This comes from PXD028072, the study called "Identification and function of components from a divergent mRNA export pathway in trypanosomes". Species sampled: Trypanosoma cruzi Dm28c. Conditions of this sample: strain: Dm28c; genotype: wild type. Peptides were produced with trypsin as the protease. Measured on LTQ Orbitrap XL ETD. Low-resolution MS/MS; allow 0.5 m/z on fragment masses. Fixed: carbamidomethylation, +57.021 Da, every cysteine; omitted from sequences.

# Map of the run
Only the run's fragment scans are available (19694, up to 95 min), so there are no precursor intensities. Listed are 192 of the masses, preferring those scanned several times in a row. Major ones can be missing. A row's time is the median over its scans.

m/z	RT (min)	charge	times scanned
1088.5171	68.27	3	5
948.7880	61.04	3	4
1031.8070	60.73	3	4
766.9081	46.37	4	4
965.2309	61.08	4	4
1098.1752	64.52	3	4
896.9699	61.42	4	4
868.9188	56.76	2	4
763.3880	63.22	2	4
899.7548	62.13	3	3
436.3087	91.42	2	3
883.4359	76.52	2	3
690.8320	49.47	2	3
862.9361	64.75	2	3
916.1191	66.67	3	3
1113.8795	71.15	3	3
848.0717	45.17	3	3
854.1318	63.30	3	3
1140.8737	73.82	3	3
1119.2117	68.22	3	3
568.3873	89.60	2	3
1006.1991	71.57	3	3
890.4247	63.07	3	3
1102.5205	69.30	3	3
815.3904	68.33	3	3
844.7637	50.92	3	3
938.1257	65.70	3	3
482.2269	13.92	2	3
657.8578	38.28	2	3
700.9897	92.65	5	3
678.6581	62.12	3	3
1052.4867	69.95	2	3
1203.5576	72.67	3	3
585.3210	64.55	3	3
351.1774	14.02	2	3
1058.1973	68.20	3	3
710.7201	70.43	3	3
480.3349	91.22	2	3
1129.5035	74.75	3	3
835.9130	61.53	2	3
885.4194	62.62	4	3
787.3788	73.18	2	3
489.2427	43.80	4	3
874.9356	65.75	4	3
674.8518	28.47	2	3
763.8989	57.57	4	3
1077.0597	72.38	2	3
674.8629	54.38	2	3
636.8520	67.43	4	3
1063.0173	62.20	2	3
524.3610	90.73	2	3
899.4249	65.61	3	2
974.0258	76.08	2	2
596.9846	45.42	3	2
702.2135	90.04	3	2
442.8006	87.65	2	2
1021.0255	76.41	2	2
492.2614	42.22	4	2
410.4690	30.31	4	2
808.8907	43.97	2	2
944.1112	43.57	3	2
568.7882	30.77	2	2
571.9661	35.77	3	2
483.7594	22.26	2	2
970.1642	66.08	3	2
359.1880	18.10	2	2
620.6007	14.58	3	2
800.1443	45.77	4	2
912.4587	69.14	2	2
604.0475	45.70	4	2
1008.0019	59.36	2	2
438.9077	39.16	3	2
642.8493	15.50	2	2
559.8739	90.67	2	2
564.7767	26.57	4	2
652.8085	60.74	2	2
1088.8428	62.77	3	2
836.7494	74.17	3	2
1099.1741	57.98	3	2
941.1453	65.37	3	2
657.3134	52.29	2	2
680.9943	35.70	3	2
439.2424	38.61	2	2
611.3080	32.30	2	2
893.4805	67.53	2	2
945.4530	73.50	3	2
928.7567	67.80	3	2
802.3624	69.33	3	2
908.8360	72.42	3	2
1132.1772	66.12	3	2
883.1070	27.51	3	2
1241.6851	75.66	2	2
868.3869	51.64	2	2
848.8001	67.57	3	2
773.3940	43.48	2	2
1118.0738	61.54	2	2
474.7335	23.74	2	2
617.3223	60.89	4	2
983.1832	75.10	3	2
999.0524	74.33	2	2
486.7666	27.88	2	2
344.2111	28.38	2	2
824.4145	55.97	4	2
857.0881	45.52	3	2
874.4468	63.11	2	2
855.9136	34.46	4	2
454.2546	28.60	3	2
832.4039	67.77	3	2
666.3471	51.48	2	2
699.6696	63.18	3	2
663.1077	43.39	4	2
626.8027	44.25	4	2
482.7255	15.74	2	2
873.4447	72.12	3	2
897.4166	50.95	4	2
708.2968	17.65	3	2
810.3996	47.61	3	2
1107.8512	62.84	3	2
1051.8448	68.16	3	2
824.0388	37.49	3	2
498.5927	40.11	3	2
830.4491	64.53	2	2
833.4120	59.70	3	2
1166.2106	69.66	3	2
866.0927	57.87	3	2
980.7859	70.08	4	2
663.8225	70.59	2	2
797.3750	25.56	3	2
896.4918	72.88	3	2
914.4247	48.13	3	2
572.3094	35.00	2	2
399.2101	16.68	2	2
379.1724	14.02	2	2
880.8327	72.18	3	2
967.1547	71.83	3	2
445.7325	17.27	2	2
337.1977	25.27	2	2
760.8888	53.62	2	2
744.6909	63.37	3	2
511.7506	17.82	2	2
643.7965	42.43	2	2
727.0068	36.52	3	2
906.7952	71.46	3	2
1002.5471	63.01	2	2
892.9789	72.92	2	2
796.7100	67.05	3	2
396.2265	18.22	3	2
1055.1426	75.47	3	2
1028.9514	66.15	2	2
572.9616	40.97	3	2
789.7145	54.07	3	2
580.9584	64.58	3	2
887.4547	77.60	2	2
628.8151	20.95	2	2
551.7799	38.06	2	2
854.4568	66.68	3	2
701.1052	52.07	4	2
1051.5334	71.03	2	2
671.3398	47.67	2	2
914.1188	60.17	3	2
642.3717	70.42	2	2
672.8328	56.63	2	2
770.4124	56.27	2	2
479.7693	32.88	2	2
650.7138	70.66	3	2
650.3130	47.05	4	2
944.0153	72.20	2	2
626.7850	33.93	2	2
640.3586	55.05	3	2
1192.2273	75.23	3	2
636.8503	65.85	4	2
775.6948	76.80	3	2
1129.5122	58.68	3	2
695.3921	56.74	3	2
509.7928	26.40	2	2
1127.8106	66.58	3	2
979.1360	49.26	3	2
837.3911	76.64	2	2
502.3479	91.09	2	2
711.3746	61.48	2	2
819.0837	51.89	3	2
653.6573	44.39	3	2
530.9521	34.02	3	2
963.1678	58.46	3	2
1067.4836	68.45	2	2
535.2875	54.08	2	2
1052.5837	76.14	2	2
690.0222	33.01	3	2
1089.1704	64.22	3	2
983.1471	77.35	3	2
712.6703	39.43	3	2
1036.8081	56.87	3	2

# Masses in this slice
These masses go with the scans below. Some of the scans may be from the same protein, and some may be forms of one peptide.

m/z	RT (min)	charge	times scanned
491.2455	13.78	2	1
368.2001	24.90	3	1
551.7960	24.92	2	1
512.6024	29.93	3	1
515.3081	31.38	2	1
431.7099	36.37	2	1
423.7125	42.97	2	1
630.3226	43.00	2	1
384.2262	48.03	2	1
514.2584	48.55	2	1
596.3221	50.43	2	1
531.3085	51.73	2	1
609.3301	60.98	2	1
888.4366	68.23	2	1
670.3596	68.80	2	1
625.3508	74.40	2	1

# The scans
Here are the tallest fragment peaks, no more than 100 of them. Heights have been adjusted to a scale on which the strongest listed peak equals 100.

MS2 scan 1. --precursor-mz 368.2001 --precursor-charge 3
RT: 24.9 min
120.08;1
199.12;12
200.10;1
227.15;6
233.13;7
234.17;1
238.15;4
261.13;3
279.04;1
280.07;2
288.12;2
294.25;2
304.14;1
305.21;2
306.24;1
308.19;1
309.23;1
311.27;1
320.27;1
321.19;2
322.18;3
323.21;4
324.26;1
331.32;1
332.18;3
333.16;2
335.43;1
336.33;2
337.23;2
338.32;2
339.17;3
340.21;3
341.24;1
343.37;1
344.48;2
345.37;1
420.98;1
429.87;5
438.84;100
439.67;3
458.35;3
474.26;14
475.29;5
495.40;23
Likeliest peptide: LLGQTDGRDK, 90%
Protein: Glycosomal membrane protein (TCDM_14211, V5BEE7)
Identified fragments:
a2	199.12
b2	227.15
y4^2	238.15
y8^2	438.84
y9^2	495.40

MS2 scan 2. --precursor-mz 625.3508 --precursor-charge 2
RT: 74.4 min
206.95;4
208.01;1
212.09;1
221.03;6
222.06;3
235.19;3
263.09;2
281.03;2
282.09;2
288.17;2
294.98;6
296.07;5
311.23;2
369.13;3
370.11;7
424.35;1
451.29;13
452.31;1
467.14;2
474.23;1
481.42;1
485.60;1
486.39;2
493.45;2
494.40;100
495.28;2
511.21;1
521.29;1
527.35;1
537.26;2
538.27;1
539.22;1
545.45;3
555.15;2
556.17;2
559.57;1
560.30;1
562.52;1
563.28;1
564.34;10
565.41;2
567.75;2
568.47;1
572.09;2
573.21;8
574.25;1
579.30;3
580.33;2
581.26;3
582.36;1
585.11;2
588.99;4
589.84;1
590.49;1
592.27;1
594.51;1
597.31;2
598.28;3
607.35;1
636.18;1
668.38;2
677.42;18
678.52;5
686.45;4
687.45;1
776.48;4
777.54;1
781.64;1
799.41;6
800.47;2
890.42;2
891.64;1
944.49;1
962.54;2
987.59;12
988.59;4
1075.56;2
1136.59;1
Likeliest peptide: DFPNVLLYLR, 99%
Protein: Uncharacterized protein (TCDM_00310, V5BXA0)
Identified fragments:
a2	235.19
b2	263.09
y2	288.17
y3	451.29
y3 isotope	452.31
y8^2	494.40
b5-NH3	556.17
y4	564.34
y4 isotope	565.41
b5	573.21
b5 isotope	574.25
y5	677.42
y5 isotope	678.52
b6	686.45
b6 isotope	687.45
y6	776.48
y6 isotope	777.54
b7	799.41
b7 isotope	800.47
y7	890.42
y8	987.59
y8 isotope	988.59

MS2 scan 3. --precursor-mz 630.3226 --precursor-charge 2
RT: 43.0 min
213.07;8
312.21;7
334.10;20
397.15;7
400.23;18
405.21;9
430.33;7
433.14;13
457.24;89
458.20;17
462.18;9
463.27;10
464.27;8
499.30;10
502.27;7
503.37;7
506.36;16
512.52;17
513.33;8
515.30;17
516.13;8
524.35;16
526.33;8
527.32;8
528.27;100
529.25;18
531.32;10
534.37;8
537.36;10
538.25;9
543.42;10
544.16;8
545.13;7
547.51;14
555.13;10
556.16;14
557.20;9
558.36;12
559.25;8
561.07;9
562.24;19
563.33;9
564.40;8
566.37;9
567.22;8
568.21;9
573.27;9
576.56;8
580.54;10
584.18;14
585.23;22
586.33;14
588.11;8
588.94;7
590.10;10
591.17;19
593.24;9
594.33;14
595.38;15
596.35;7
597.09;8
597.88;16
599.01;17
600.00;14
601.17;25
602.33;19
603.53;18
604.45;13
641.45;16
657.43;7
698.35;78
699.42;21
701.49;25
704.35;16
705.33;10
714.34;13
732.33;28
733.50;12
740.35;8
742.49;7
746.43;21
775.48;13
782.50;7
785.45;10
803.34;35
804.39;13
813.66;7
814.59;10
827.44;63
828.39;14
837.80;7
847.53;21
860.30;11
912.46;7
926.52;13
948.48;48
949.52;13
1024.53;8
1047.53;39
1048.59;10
Likeliest peptide: FGEVEGIAGPQR, 99%
Protein: Uncharacterized protein (TCDM_06835, V5BK82)
Identified fragments:
b3	334.10
y3	400.23
a4	405.21
b4	433.14
y4	457.24
y4 isotope	458.20
y5	528.27
y5 isotope	529.25
b5-H2O	544.16
b5	562.24
b5 isotope	563.33
y6	641.45
y7	698.35
y7 isotope	699.42
b7-H2O	714.34
b7	732.33
b7 isotope	733.50
b8	803.34
b8 isotope	804.39
y8	827.44
y8 isotope	828.39
y9	926.52

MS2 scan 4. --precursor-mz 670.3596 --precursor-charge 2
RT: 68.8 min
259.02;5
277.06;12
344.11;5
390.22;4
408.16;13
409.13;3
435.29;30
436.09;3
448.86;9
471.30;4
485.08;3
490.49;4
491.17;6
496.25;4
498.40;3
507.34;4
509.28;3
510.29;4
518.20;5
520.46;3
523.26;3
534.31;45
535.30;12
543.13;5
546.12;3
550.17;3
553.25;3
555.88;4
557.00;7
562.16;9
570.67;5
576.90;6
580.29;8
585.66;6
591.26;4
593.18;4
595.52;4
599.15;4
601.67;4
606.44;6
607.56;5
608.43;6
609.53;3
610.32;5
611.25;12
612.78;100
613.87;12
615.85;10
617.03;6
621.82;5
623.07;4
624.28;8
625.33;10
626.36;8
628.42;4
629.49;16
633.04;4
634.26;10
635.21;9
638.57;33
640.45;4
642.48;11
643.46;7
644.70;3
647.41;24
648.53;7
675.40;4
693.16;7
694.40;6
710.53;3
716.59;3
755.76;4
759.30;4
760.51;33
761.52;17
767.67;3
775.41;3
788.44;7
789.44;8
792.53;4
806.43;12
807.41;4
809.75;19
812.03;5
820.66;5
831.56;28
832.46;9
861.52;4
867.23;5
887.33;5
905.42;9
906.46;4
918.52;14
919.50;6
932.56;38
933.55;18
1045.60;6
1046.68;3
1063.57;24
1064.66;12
Likeliest peptide: M[Oxidation]EMTALIVFLR, 99%
Protein: Glycosomal membrane protein (TCDM_14211, V5BEE7)
Identified fragments:
b2-H2O	259.02
b2	277.06
b3	408.16
b3 isotope	409.13
y3	435.29
y3 isotope	436.09
b4-H2O	491.17
y4	534.31
y4 isotope	535.30
b5-H2O	562.16
b5	580.29
y5	647.41
y5 isotope	648.53
y6	760.51
y6 isotope	761.52
b7-H2O	788.44
b7	806.43
b7 isotope	807.41
y7	831.56
y7 isotope	832.46
b8	905.42
b8 isotope	906.46
y8	932.56
y8 isotope	933.55
y9-H2O	1045.60
y9	1063.57
y9 isotope	1064.66

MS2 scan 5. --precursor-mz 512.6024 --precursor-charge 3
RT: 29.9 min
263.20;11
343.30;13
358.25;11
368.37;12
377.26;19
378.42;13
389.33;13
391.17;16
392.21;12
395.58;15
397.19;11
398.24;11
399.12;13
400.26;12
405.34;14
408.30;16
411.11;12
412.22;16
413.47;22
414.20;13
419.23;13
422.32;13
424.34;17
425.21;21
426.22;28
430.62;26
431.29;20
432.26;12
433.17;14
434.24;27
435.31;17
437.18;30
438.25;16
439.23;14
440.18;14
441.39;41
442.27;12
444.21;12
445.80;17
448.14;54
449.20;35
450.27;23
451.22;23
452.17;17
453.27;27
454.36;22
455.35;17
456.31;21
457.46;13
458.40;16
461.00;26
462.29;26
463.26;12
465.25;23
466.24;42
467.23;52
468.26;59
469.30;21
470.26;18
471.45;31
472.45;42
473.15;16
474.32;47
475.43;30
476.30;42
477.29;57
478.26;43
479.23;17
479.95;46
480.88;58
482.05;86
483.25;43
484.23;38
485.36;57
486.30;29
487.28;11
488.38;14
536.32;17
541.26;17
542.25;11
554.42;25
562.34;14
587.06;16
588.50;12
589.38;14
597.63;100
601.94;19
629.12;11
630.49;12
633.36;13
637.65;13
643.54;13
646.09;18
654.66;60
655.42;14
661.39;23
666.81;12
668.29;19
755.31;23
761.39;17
Likeliest peptide: DVKPNNITIDHNR, 99%
Protein: non-specific serine/threonine protein kinase (TCDM_03427, V5BTL4)
Identified fragments:
b3	343.30
y3	426.22
b4	440.18
y4	541.26
b5	554.42
y10^2	597.63
y11^2	661.39
b6	668.29
y6	755.31

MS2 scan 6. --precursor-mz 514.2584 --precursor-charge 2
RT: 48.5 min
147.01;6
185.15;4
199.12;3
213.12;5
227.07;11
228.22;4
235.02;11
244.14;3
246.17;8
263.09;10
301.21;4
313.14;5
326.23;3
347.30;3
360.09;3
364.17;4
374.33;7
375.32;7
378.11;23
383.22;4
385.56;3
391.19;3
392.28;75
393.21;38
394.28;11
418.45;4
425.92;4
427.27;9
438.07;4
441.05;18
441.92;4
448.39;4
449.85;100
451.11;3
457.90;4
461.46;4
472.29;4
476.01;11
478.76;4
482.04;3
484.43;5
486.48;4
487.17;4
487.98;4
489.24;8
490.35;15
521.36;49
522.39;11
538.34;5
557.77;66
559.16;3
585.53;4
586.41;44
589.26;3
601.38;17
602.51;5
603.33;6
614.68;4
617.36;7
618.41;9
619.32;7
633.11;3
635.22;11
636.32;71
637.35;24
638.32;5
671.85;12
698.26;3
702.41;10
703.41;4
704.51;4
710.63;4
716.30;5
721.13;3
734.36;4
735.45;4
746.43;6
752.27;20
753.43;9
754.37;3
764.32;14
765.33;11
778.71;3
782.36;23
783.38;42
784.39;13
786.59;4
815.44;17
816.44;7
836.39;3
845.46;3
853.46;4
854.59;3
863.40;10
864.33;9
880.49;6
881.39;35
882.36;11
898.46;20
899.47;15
Likeliest peptide: [Acetyl]-SDFDKFVK, 99%
Protein: Glycosomal membrane protein (TCDM_14211, V5BEE7)
Identified fragments:
y1	147.01
b2-H2O	227.07
y2	246.17
a3	364.17
y6^2 or b3	392.28
y7^2	449.85
b4-H2O	489.24
y4	521.36
y4 isotope	522.39
b5	635.22
y5	636.32
y5 isotope	637.35
b6-H2O	764.32
b6	782.36
y6	783.38
y6 isotope	784.39
b7-H2O	863.40
y7-H2O	880.49
b7	881.39
b7 isotope	882.36
y7	898.46
y7 isotope	899.47

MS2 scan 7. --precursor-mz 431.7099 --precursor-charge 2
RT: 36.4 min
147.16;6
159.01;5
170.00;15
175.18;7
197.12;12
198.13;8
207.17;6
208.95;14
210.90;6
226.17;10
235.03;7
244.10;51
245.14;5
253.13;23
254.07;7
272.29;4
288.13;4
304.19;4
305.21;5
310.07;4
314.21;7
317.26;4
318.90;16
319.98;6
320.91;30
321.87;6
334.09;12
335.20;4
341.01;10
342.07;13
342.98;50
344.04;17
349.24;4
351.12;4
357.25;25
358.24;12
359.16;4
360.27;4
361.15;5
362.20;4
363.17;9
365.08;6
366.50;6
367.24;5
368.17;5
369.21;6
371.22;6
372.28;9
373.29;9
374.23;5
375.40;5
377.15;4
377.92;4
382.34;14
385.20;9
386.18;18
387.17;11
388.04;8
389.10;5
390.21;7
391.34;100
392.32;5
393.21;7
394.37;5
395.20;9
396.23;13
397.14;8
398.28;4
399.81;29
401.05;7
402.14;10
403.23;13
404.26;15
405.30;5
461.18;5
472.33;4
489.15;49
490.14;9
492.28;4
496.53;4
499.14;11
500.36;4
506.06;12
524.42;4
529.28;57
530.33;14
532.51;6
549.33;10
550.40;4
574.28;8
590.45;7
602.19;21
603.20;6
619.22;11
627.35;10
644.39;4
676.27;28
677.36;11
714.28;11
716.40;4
Likeliest peptide: WM[Oxidation]GDIPK, 99%
Protein: Glycosomal membrane protein (TCDM_14211, V5BEE7)
Identified fragments:
y1	147.16
y2-H2O	226.17
y2	244.10
b2	334.09
y3	357.25
a3	363.17
y4	472.33
b4	506.06
y5	529.28
y5 isotope	530.33
b5	619.22
y6	676.27
y6 isotope	677.36

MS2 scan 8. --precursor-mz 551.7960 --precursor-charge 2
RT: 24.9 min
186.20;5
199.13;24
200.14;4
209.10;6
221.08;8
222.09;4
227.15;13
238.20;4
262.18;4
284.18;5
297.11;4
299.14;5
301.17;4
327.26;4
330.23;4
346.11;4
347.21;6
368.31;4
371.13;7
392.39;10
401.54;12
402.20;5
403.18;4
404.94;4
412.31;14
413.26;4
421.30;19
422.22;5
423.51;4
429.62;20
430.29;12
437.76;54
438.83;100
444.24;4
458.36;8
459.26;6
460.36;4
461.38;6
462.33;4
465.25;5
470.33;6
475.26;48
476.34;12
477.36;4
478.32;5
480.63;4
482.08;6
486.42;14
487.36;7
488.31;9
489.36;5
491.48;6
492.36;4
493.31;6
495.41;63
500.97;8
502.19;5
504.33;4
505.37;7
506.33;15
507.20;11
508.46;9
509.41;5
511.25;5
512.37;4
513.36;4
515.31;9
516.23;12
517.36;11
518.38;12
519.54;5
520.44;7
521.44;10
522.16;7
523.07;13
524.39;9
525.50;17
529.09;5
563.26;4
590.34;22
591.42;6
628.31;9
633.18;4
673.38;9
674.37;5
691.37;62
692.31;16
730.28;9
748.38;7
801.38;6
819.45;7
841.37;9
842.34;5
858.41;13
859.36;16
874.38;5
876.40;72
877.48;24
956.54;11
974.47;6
Same neutral mass as scan 1, in a different charge state and at about the same time. Shared peaks include scan 1's b2, y8^2 and y9^2.
Likeliest peptide: LLGQTDGRDK, 99%
Protein: Glycosomal membrane protein (TCDM_14211, V5BEE7)
Identified fragments:
a2	199.13
b2-H2O	209.10
b2	227.15
y2	262.18
b3	284.18
b4	412.31
b4 isotope	413.26
b8^2	421.30
y8^2	438.83
y4	475.26
y4 isotope	476.34
y9^2	495.41
b5	513.36
y5	590.34
y5 isotope	591.42
b6	628.31
y6-H2O	673.38
y6	691.37
y6 isotope	692.31
y7-H2O	801.38
y7	819.45
b8	841.37
b8 isotope	842.34
y8-H2O	858.41
y8-NH3	859.36
y8	876.40
y8 isotope	877.48
b9	956.54

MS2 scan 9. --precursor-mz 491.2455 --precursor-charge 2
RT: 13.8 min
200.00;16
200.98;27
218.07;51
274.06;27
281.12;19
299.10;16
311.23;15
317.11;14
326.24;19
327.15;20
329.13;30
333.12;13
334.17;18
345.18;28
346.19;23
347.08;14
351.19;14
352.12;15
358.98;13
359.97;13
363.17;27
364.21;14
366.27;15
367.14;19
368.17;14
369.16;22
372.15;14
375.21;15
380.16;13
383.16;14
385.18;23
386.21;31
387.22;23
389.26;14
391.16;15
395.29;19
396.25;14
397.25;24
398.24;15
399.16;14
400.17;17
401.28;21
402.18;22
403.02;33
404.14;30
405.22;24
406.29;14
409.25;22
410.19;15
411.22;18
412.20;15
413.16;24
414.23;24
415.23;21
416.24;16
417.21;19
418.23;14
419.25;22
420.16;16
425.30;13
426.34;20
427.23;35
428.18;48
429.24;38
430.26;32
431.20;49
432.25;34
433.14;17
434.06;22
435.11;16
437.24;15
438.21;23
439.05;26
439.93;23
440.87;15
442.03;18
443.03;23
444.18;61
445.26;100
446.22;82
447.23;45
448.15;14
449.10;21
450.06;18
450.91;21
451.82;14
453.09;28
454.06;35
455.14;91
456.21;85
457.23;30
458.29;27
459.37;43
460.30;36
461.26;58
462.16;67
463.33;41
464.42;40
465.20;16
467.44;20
Likeliest peptide: unidentified

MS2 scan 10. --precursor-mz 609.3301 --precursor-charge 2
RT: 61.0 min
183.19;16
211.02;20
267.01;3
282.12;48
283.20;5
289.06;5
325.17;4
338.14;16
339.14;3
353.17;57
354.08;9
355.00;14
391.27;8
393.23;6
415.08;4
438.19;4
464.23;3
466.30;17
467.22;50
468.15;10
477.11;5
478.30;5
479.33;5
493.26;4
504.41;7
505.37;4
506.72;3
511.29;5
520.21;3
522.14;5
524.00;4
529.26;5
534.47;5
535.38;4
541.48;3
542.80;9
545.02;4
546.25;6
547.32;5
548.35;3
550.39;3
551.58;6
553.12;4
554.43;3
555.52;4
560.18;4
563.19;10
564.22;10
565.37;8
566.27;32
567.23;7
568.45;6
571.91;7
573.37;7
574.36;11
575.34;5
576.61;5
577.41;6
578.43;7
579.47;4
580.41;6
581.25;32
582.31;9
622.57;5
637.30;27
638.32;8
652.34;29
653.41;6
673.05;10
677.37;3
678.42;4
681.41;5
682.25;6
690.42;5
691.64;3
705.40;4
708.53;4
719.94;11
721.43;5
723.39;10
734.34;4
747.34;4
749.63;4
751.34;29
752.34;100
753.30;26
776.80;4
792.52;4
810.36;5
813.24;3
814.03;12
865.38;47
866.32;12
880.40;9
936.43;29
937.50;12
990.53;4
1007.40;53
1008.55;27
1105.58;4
Likeliest peptide: [Delta:H(2)C(2)]-ALAALDAVEYR, 90%
Protein: Glycosomal membrane protein (TCDM_14211, V5BEE7)
Identified fragments:
a2	183.19
b2	211.02
b3	282.12
a4	325.17
y2	338.14
b4	353.17
b4 isotope	354.08
b5	466.30
y3	467.22
y3 isotope	468.15
b6-H2O	563.19
y4	566.27
y4 isotope	567.23
b6	581.25
b6 isotope	582.31
y5	637.30
y5 isotope	638.32
b7	652.34
b7 isotope	653.41
a8	723.39
b8	751.34
y6	752.34
y6 isotope	753.30
y7	865.38
y7 isotope	866.32
b9	880.40
y8	936.43
y8 isotope	937.50
y9	1007.40
y9 isotope	1008.55

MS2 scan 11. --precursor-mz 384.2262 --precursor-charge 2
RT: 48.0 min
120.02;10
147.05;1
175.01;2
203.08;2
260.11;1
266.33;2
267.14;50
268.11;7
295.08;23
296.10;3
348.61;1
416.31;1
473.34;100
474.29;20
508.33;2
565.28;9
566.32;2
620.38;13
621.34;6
Likeliest peptide: FFGGVLK, 99%
Protein: Glycosomal membrane protein (TCDM_14211, V5BEE7)
Identified fragments:
a2	267.14
b2	295.08
y5	473.34
y5 isotope	474.29
b5	508.33
y6	620.38
b6	621.34

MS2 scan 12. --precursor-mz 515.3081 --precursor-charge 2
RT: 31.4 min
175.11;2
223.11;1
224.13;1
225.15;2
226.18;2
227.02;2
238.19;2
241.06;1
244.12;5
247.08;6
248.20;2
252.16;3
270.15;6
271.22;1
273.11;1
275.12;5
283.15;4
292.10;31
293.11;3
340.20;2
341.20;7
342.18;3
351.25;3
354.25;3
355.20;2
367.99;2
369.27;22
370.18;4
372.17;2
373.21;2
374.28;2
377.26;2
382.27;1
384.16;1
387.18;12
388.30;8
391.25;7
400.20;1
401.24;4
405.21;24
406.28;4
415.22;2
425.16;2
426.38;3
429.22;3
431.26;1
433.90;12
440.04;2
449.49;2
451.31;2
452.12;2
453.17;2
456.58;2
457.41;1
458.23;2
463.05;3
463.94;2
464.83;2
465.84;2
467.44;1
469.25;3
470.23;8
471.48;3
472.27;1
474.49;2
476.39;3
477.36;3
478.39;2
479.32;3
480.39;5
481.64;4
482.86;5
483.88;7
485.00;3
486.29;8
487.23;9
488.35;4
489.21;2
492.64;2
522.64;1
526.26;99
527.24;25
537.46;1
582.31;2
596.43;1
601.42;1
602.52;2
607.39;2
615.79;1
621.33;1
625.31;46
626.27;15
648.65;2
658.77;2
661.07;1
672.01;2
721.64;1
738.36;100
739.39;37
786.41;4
Likeliest peptide: YKLVPGQPK, 99%
Protein: Glycosomal membrane protein (TCDM_14211, V5BEE7)
Identified fragments:
y2	244.12
b2-NH3	275.12
b2	292.10
y3	372.17
b3-H2O	387.18
b3	405.21
b3 isotope	406.28
y4	429.22
y8^2	433.90
b4-H2O	486.29
b4-NH3	487.23
y5	526.26
y5 isotope	527.24
y6	625.31
y6 isotope	626.27
y7	738.36
y7 isotope	739.39
b7	786.41

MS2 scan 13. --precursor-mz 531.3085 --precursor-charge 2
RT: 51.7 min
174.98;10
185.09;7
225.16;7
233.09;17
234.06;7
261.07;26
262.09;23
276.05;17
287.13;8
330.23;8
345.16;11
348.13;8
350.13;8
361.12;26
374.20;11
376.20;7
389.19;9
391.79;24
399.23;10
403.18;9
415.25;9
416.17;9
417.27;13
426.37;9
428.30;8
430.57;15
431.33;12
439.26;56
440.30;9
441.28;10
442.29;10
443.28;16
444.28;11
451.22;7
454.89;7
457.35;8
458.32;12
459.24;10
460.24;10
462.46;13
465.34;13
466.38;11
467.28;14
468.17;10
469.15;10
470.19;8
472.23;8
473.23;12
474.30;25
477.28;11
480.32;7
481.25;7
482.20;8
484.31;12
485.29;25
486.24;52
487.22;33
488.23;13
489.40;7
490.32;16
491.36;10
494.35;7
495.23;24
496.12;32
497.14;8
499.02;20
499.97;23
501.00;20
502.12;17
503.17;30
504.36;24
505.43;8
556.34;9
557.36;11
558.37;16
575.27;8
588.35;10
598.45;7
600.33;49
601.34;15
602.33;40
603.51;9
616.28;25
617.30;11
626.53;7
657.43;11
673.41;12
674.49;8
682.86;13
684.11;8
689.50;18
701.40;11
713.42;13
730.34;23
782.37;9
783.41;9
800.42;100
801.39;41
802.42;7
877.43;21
Likeliest peptide: ALFQQLVSR, 99%
Protein: Uncharacterized protein (TCDM_06835, V5BK82)
Identified fragments:
y1	174.98
b2	185.09
y2	262.09
y3	361.12
y7^2	439.26
y4	474.30
y8^2	496.12
b5	588.35
y5	602.33
y5 isotope	603.51
b6	701.40
y6	730.34
b7-H2O	782.37
b7-NH3	783.41
b7	800.42
b7 isotope	801.39
y7	877.43

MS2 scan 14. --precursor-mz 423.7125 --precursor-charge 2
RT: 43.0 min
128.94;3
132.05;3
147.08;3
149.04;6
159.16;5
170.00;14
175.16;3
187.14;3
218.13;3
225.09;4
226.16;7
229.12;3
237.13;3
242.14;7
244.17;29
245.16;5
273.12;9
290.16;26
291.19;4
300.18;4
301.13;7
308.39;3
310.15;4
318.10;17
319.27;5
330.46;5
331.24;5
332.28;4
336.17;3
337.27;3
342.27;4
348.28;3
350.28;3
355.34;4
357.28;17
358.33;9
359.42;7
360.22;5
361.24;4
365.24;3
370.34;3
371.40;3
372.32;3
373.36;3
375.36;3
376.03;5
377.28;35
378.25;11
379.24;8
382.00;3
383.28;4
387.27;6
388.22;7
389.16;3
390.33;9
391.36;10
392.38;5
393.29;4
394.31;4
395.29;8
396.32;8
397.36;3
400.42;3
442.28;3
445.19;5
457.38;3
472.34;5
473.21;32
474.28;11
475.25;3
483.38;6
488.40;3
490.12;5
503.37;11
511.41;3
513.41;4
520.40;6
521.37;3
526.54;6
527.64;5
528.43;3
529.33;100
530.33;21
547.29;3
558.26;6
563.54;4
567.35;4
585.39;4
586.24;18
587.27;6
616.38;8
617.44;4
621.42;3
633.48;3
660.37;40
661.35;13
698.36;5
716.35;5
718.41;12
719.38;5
Compared with scan 7, the neutral mass is about 15.99 Da lighter. The peaks in common include that scan's y1, y2, y3, y4 and y5. Moved by the same mass: scan 7's b2 to 318.10, b4 to 490.12, y6 to 660.37.
Likeliest peptide: WMGDIPK, 99%
Protein: Glycosomal membrane protein (TCDM_14211, V5BEE7)
Identified fragments:
y1	147.08
y2	244.17
a2	290.16
b2-H2O	300.18
b2	318.10
y3	357.28
y4	472.34
b4	490.12
y5	529.33
y5 isotope	530.33
y6	660.37
y6 isotope	661.35

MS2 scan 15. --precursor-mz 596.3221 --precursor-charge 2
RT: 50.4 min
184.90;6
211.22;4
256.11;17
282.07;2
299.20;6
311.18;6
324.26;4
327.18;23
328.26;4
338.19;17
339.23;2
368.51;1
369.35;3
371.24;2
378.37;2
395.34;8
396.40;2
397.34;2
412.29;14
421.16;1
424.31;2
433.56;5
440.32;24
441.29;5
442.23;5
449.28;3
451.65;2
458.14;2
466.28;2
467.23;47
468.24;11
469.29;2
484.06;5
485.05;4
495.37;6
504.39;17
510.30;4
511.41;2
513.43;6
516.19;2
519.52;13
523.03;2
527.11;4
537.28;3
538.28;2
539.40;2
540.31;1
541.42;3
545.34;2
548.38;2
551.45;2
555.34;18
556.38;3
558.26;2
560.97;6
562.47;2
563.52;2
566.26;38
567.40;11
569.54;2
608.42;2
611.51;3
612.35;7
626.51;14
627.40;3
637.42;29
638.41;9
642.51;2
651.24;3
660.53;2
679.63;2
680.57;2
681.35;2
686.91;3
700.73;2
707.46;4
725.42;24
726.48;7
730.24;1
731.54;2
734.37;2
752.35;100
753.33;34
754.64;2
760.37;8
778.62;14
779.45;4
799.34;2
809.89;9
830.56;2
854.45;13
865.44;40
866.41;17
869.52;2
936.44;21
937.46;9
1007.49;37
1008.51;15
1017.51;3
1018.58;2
Against scan 10, the neutral mass is about 26.02 Da lighter. The peaks in common include that scan's y2, y3, y4, y5, y6, y7, y8 and y9. Moved by the same mass: scan 10's b3 to 256.11, b4 to 327.18, b5 to 440.32, b6 to 555.34, b8 to 725.42.
Likeliest peptide: ALAALDAVEYR, 99%
Protein: Glycosomal membrane protein (TCDM_14211, V5BEE7)
Identified fragments:
b3	256.11
a4	299.20
b4	327.18
y2	338.19
a5	412.29
b5	440.32
b5 isotope	441.29
y3-H2O	449.28
y3	467.23
y3 isotope	468.24
y9^2	504.39
b6-H2O	537.28
b6	555.34
b6 isotope	556.38
y4	566.26
y4 isotope	567.40
y5	637.42
y5 isotope	638.41
b8-H2O	707.46
b8	725.42
b8 isotope	726.48
y6	752.35
y6 isotope	753.33
b9	854.45
y7	865.44
y7 isotope	866.41
y8	936.44
y8 isotope	937.46
y9	1007.49
y9 isotope	1008.51
b10	1017.51
b10 isotope	1018.58

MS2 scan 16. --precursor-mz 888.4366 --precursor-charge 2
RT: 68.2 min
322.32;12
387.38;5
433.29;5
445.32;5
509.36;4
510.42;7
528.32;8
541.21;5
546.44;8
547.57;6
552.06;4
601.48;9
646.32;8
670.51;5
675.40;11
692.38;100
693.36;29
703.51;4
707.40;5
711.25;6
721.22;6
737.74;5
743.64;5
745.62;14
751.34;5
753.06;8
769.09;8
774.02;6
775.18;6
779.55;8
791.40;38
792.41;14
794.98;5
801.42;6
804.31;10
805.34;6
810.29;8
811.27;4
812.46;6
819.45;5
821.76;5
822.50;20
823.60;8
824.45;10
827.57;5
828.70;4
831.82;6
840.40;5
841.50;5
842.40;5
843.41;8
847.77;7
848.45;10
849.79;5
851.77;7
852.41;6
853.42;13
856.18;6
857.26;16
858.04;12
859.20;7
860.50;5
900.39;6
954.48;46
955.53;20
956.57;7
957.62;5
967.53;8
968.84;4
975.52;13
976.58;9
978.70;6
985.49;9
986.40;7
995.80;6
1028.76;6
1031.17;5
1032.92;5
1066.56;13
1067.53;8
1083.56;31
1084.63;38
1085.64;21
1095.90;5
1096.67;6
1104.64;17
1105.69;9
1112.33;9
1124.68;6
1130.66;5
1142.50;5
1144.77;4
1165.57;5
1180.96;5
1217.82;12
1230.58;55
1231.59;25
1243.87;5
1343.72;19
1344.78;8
Likeliest peptide: TPSFIFEYVPASDFR, 99%
Protein: non-specific serine/threonine protein kinase (TCDM_03427, V5BTL4)
Identified fragments:
y2	322.32
b4	433.29
b5-H2O	528.32
b5	546.44
b6-H2O or y6-NH3	675.40
y6	692.38
b6	693.36
y7	791.40
y7 isotope	792.41
b7	822.50
b7 isotope	823.60
y8	954.48
y8 isotope	955.53
b8-H2O	967.53
b8	985.49
b8 isotope	986.40
b9-H2O or y9-NH3	1066.56
y9	1083.56
b9	1084.63
b9 isotope	1085.64
y10	1230.58
y10 isotope	1231.59
y11	1343.72
y11 isotope	1344.78

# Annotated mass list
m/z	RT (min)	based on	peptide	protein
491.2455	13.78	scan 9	no label	-
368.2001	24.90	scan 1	LLGQTDGRDK	Glycosomal membrane protein (V5BEE7)
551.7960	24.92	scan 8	LLGQTDGRDK	Glycosomal membrane protein (V5BEE7)
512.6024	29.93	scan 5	DVKPNNITIDHNR	non-specific serine/threonine protein kinase (V5BTL4)
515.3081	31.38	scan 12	YKLVPGQPK	Glycosomal membrane protein (V5BEE7)
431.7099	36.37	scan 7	WM[Oxidation]GDIPK	Glycosomal membrane protein (V5BEE7)
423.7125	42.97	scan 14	WMGDIPK	Glycosomal membrane protein (V5BEE7)
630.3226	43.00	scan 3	FGEVEGIAGPQR	Uncharacterized protein (V5BK82)
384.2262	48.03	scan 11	FFGGVLK	Glycosomal membrane protein (V5BEE7)
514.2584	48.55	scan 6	[Acetyl]-SDFDKFVK	Glycosomal membrane protein (V5BEE7)
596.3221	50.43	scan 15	ALAALDAVEYR	Glycosomal membrane protein (V5BEE7)
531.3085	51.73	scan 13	ALFQQLVSR	Uncharacterized protein (V5BK82)
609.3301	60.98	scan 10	[Delta:H(2)C(2)]-ALAALDAVEYR	Glycosomal membrane protein (V5BEE7)
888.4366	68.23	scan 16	TPSFIFEYVPASDFR	non-specific serine/threonine protein kinase (V5BTL4)
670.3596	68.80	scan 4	M[Oxidation]EMTALIVFLR	Glycosomal membrane protein (V5BEE7)
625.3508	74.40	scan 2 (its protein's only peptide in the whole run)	DFPNVLLYLR	Uncharacterized protein (V5BXA0) (rests on one peptide)

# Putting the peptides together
- Scans 1, 4, 6, 7, 8, 10, 11, 12, 14 and 15: 7 peptides of Glycosomal membrane protein (TCDM_14211, V5BEE7). These scans cover residues 2-19, 23-40, 63-69, 83-93 and 112-120 of its 218 residues.
- Scans 3 and 13: 2 peptides of Uncharacterized protein (TCDM_06835, V5BK82). These scans cover residues 338-346 and 986-997 of its 1247 residues.
- Scans 5 and 16: 2 peptides of non-specific serine/threonine protein kinase (TCDM_03427, V5BTL4). These scans cover residues 111-125 and 159-171 of its 345 residues.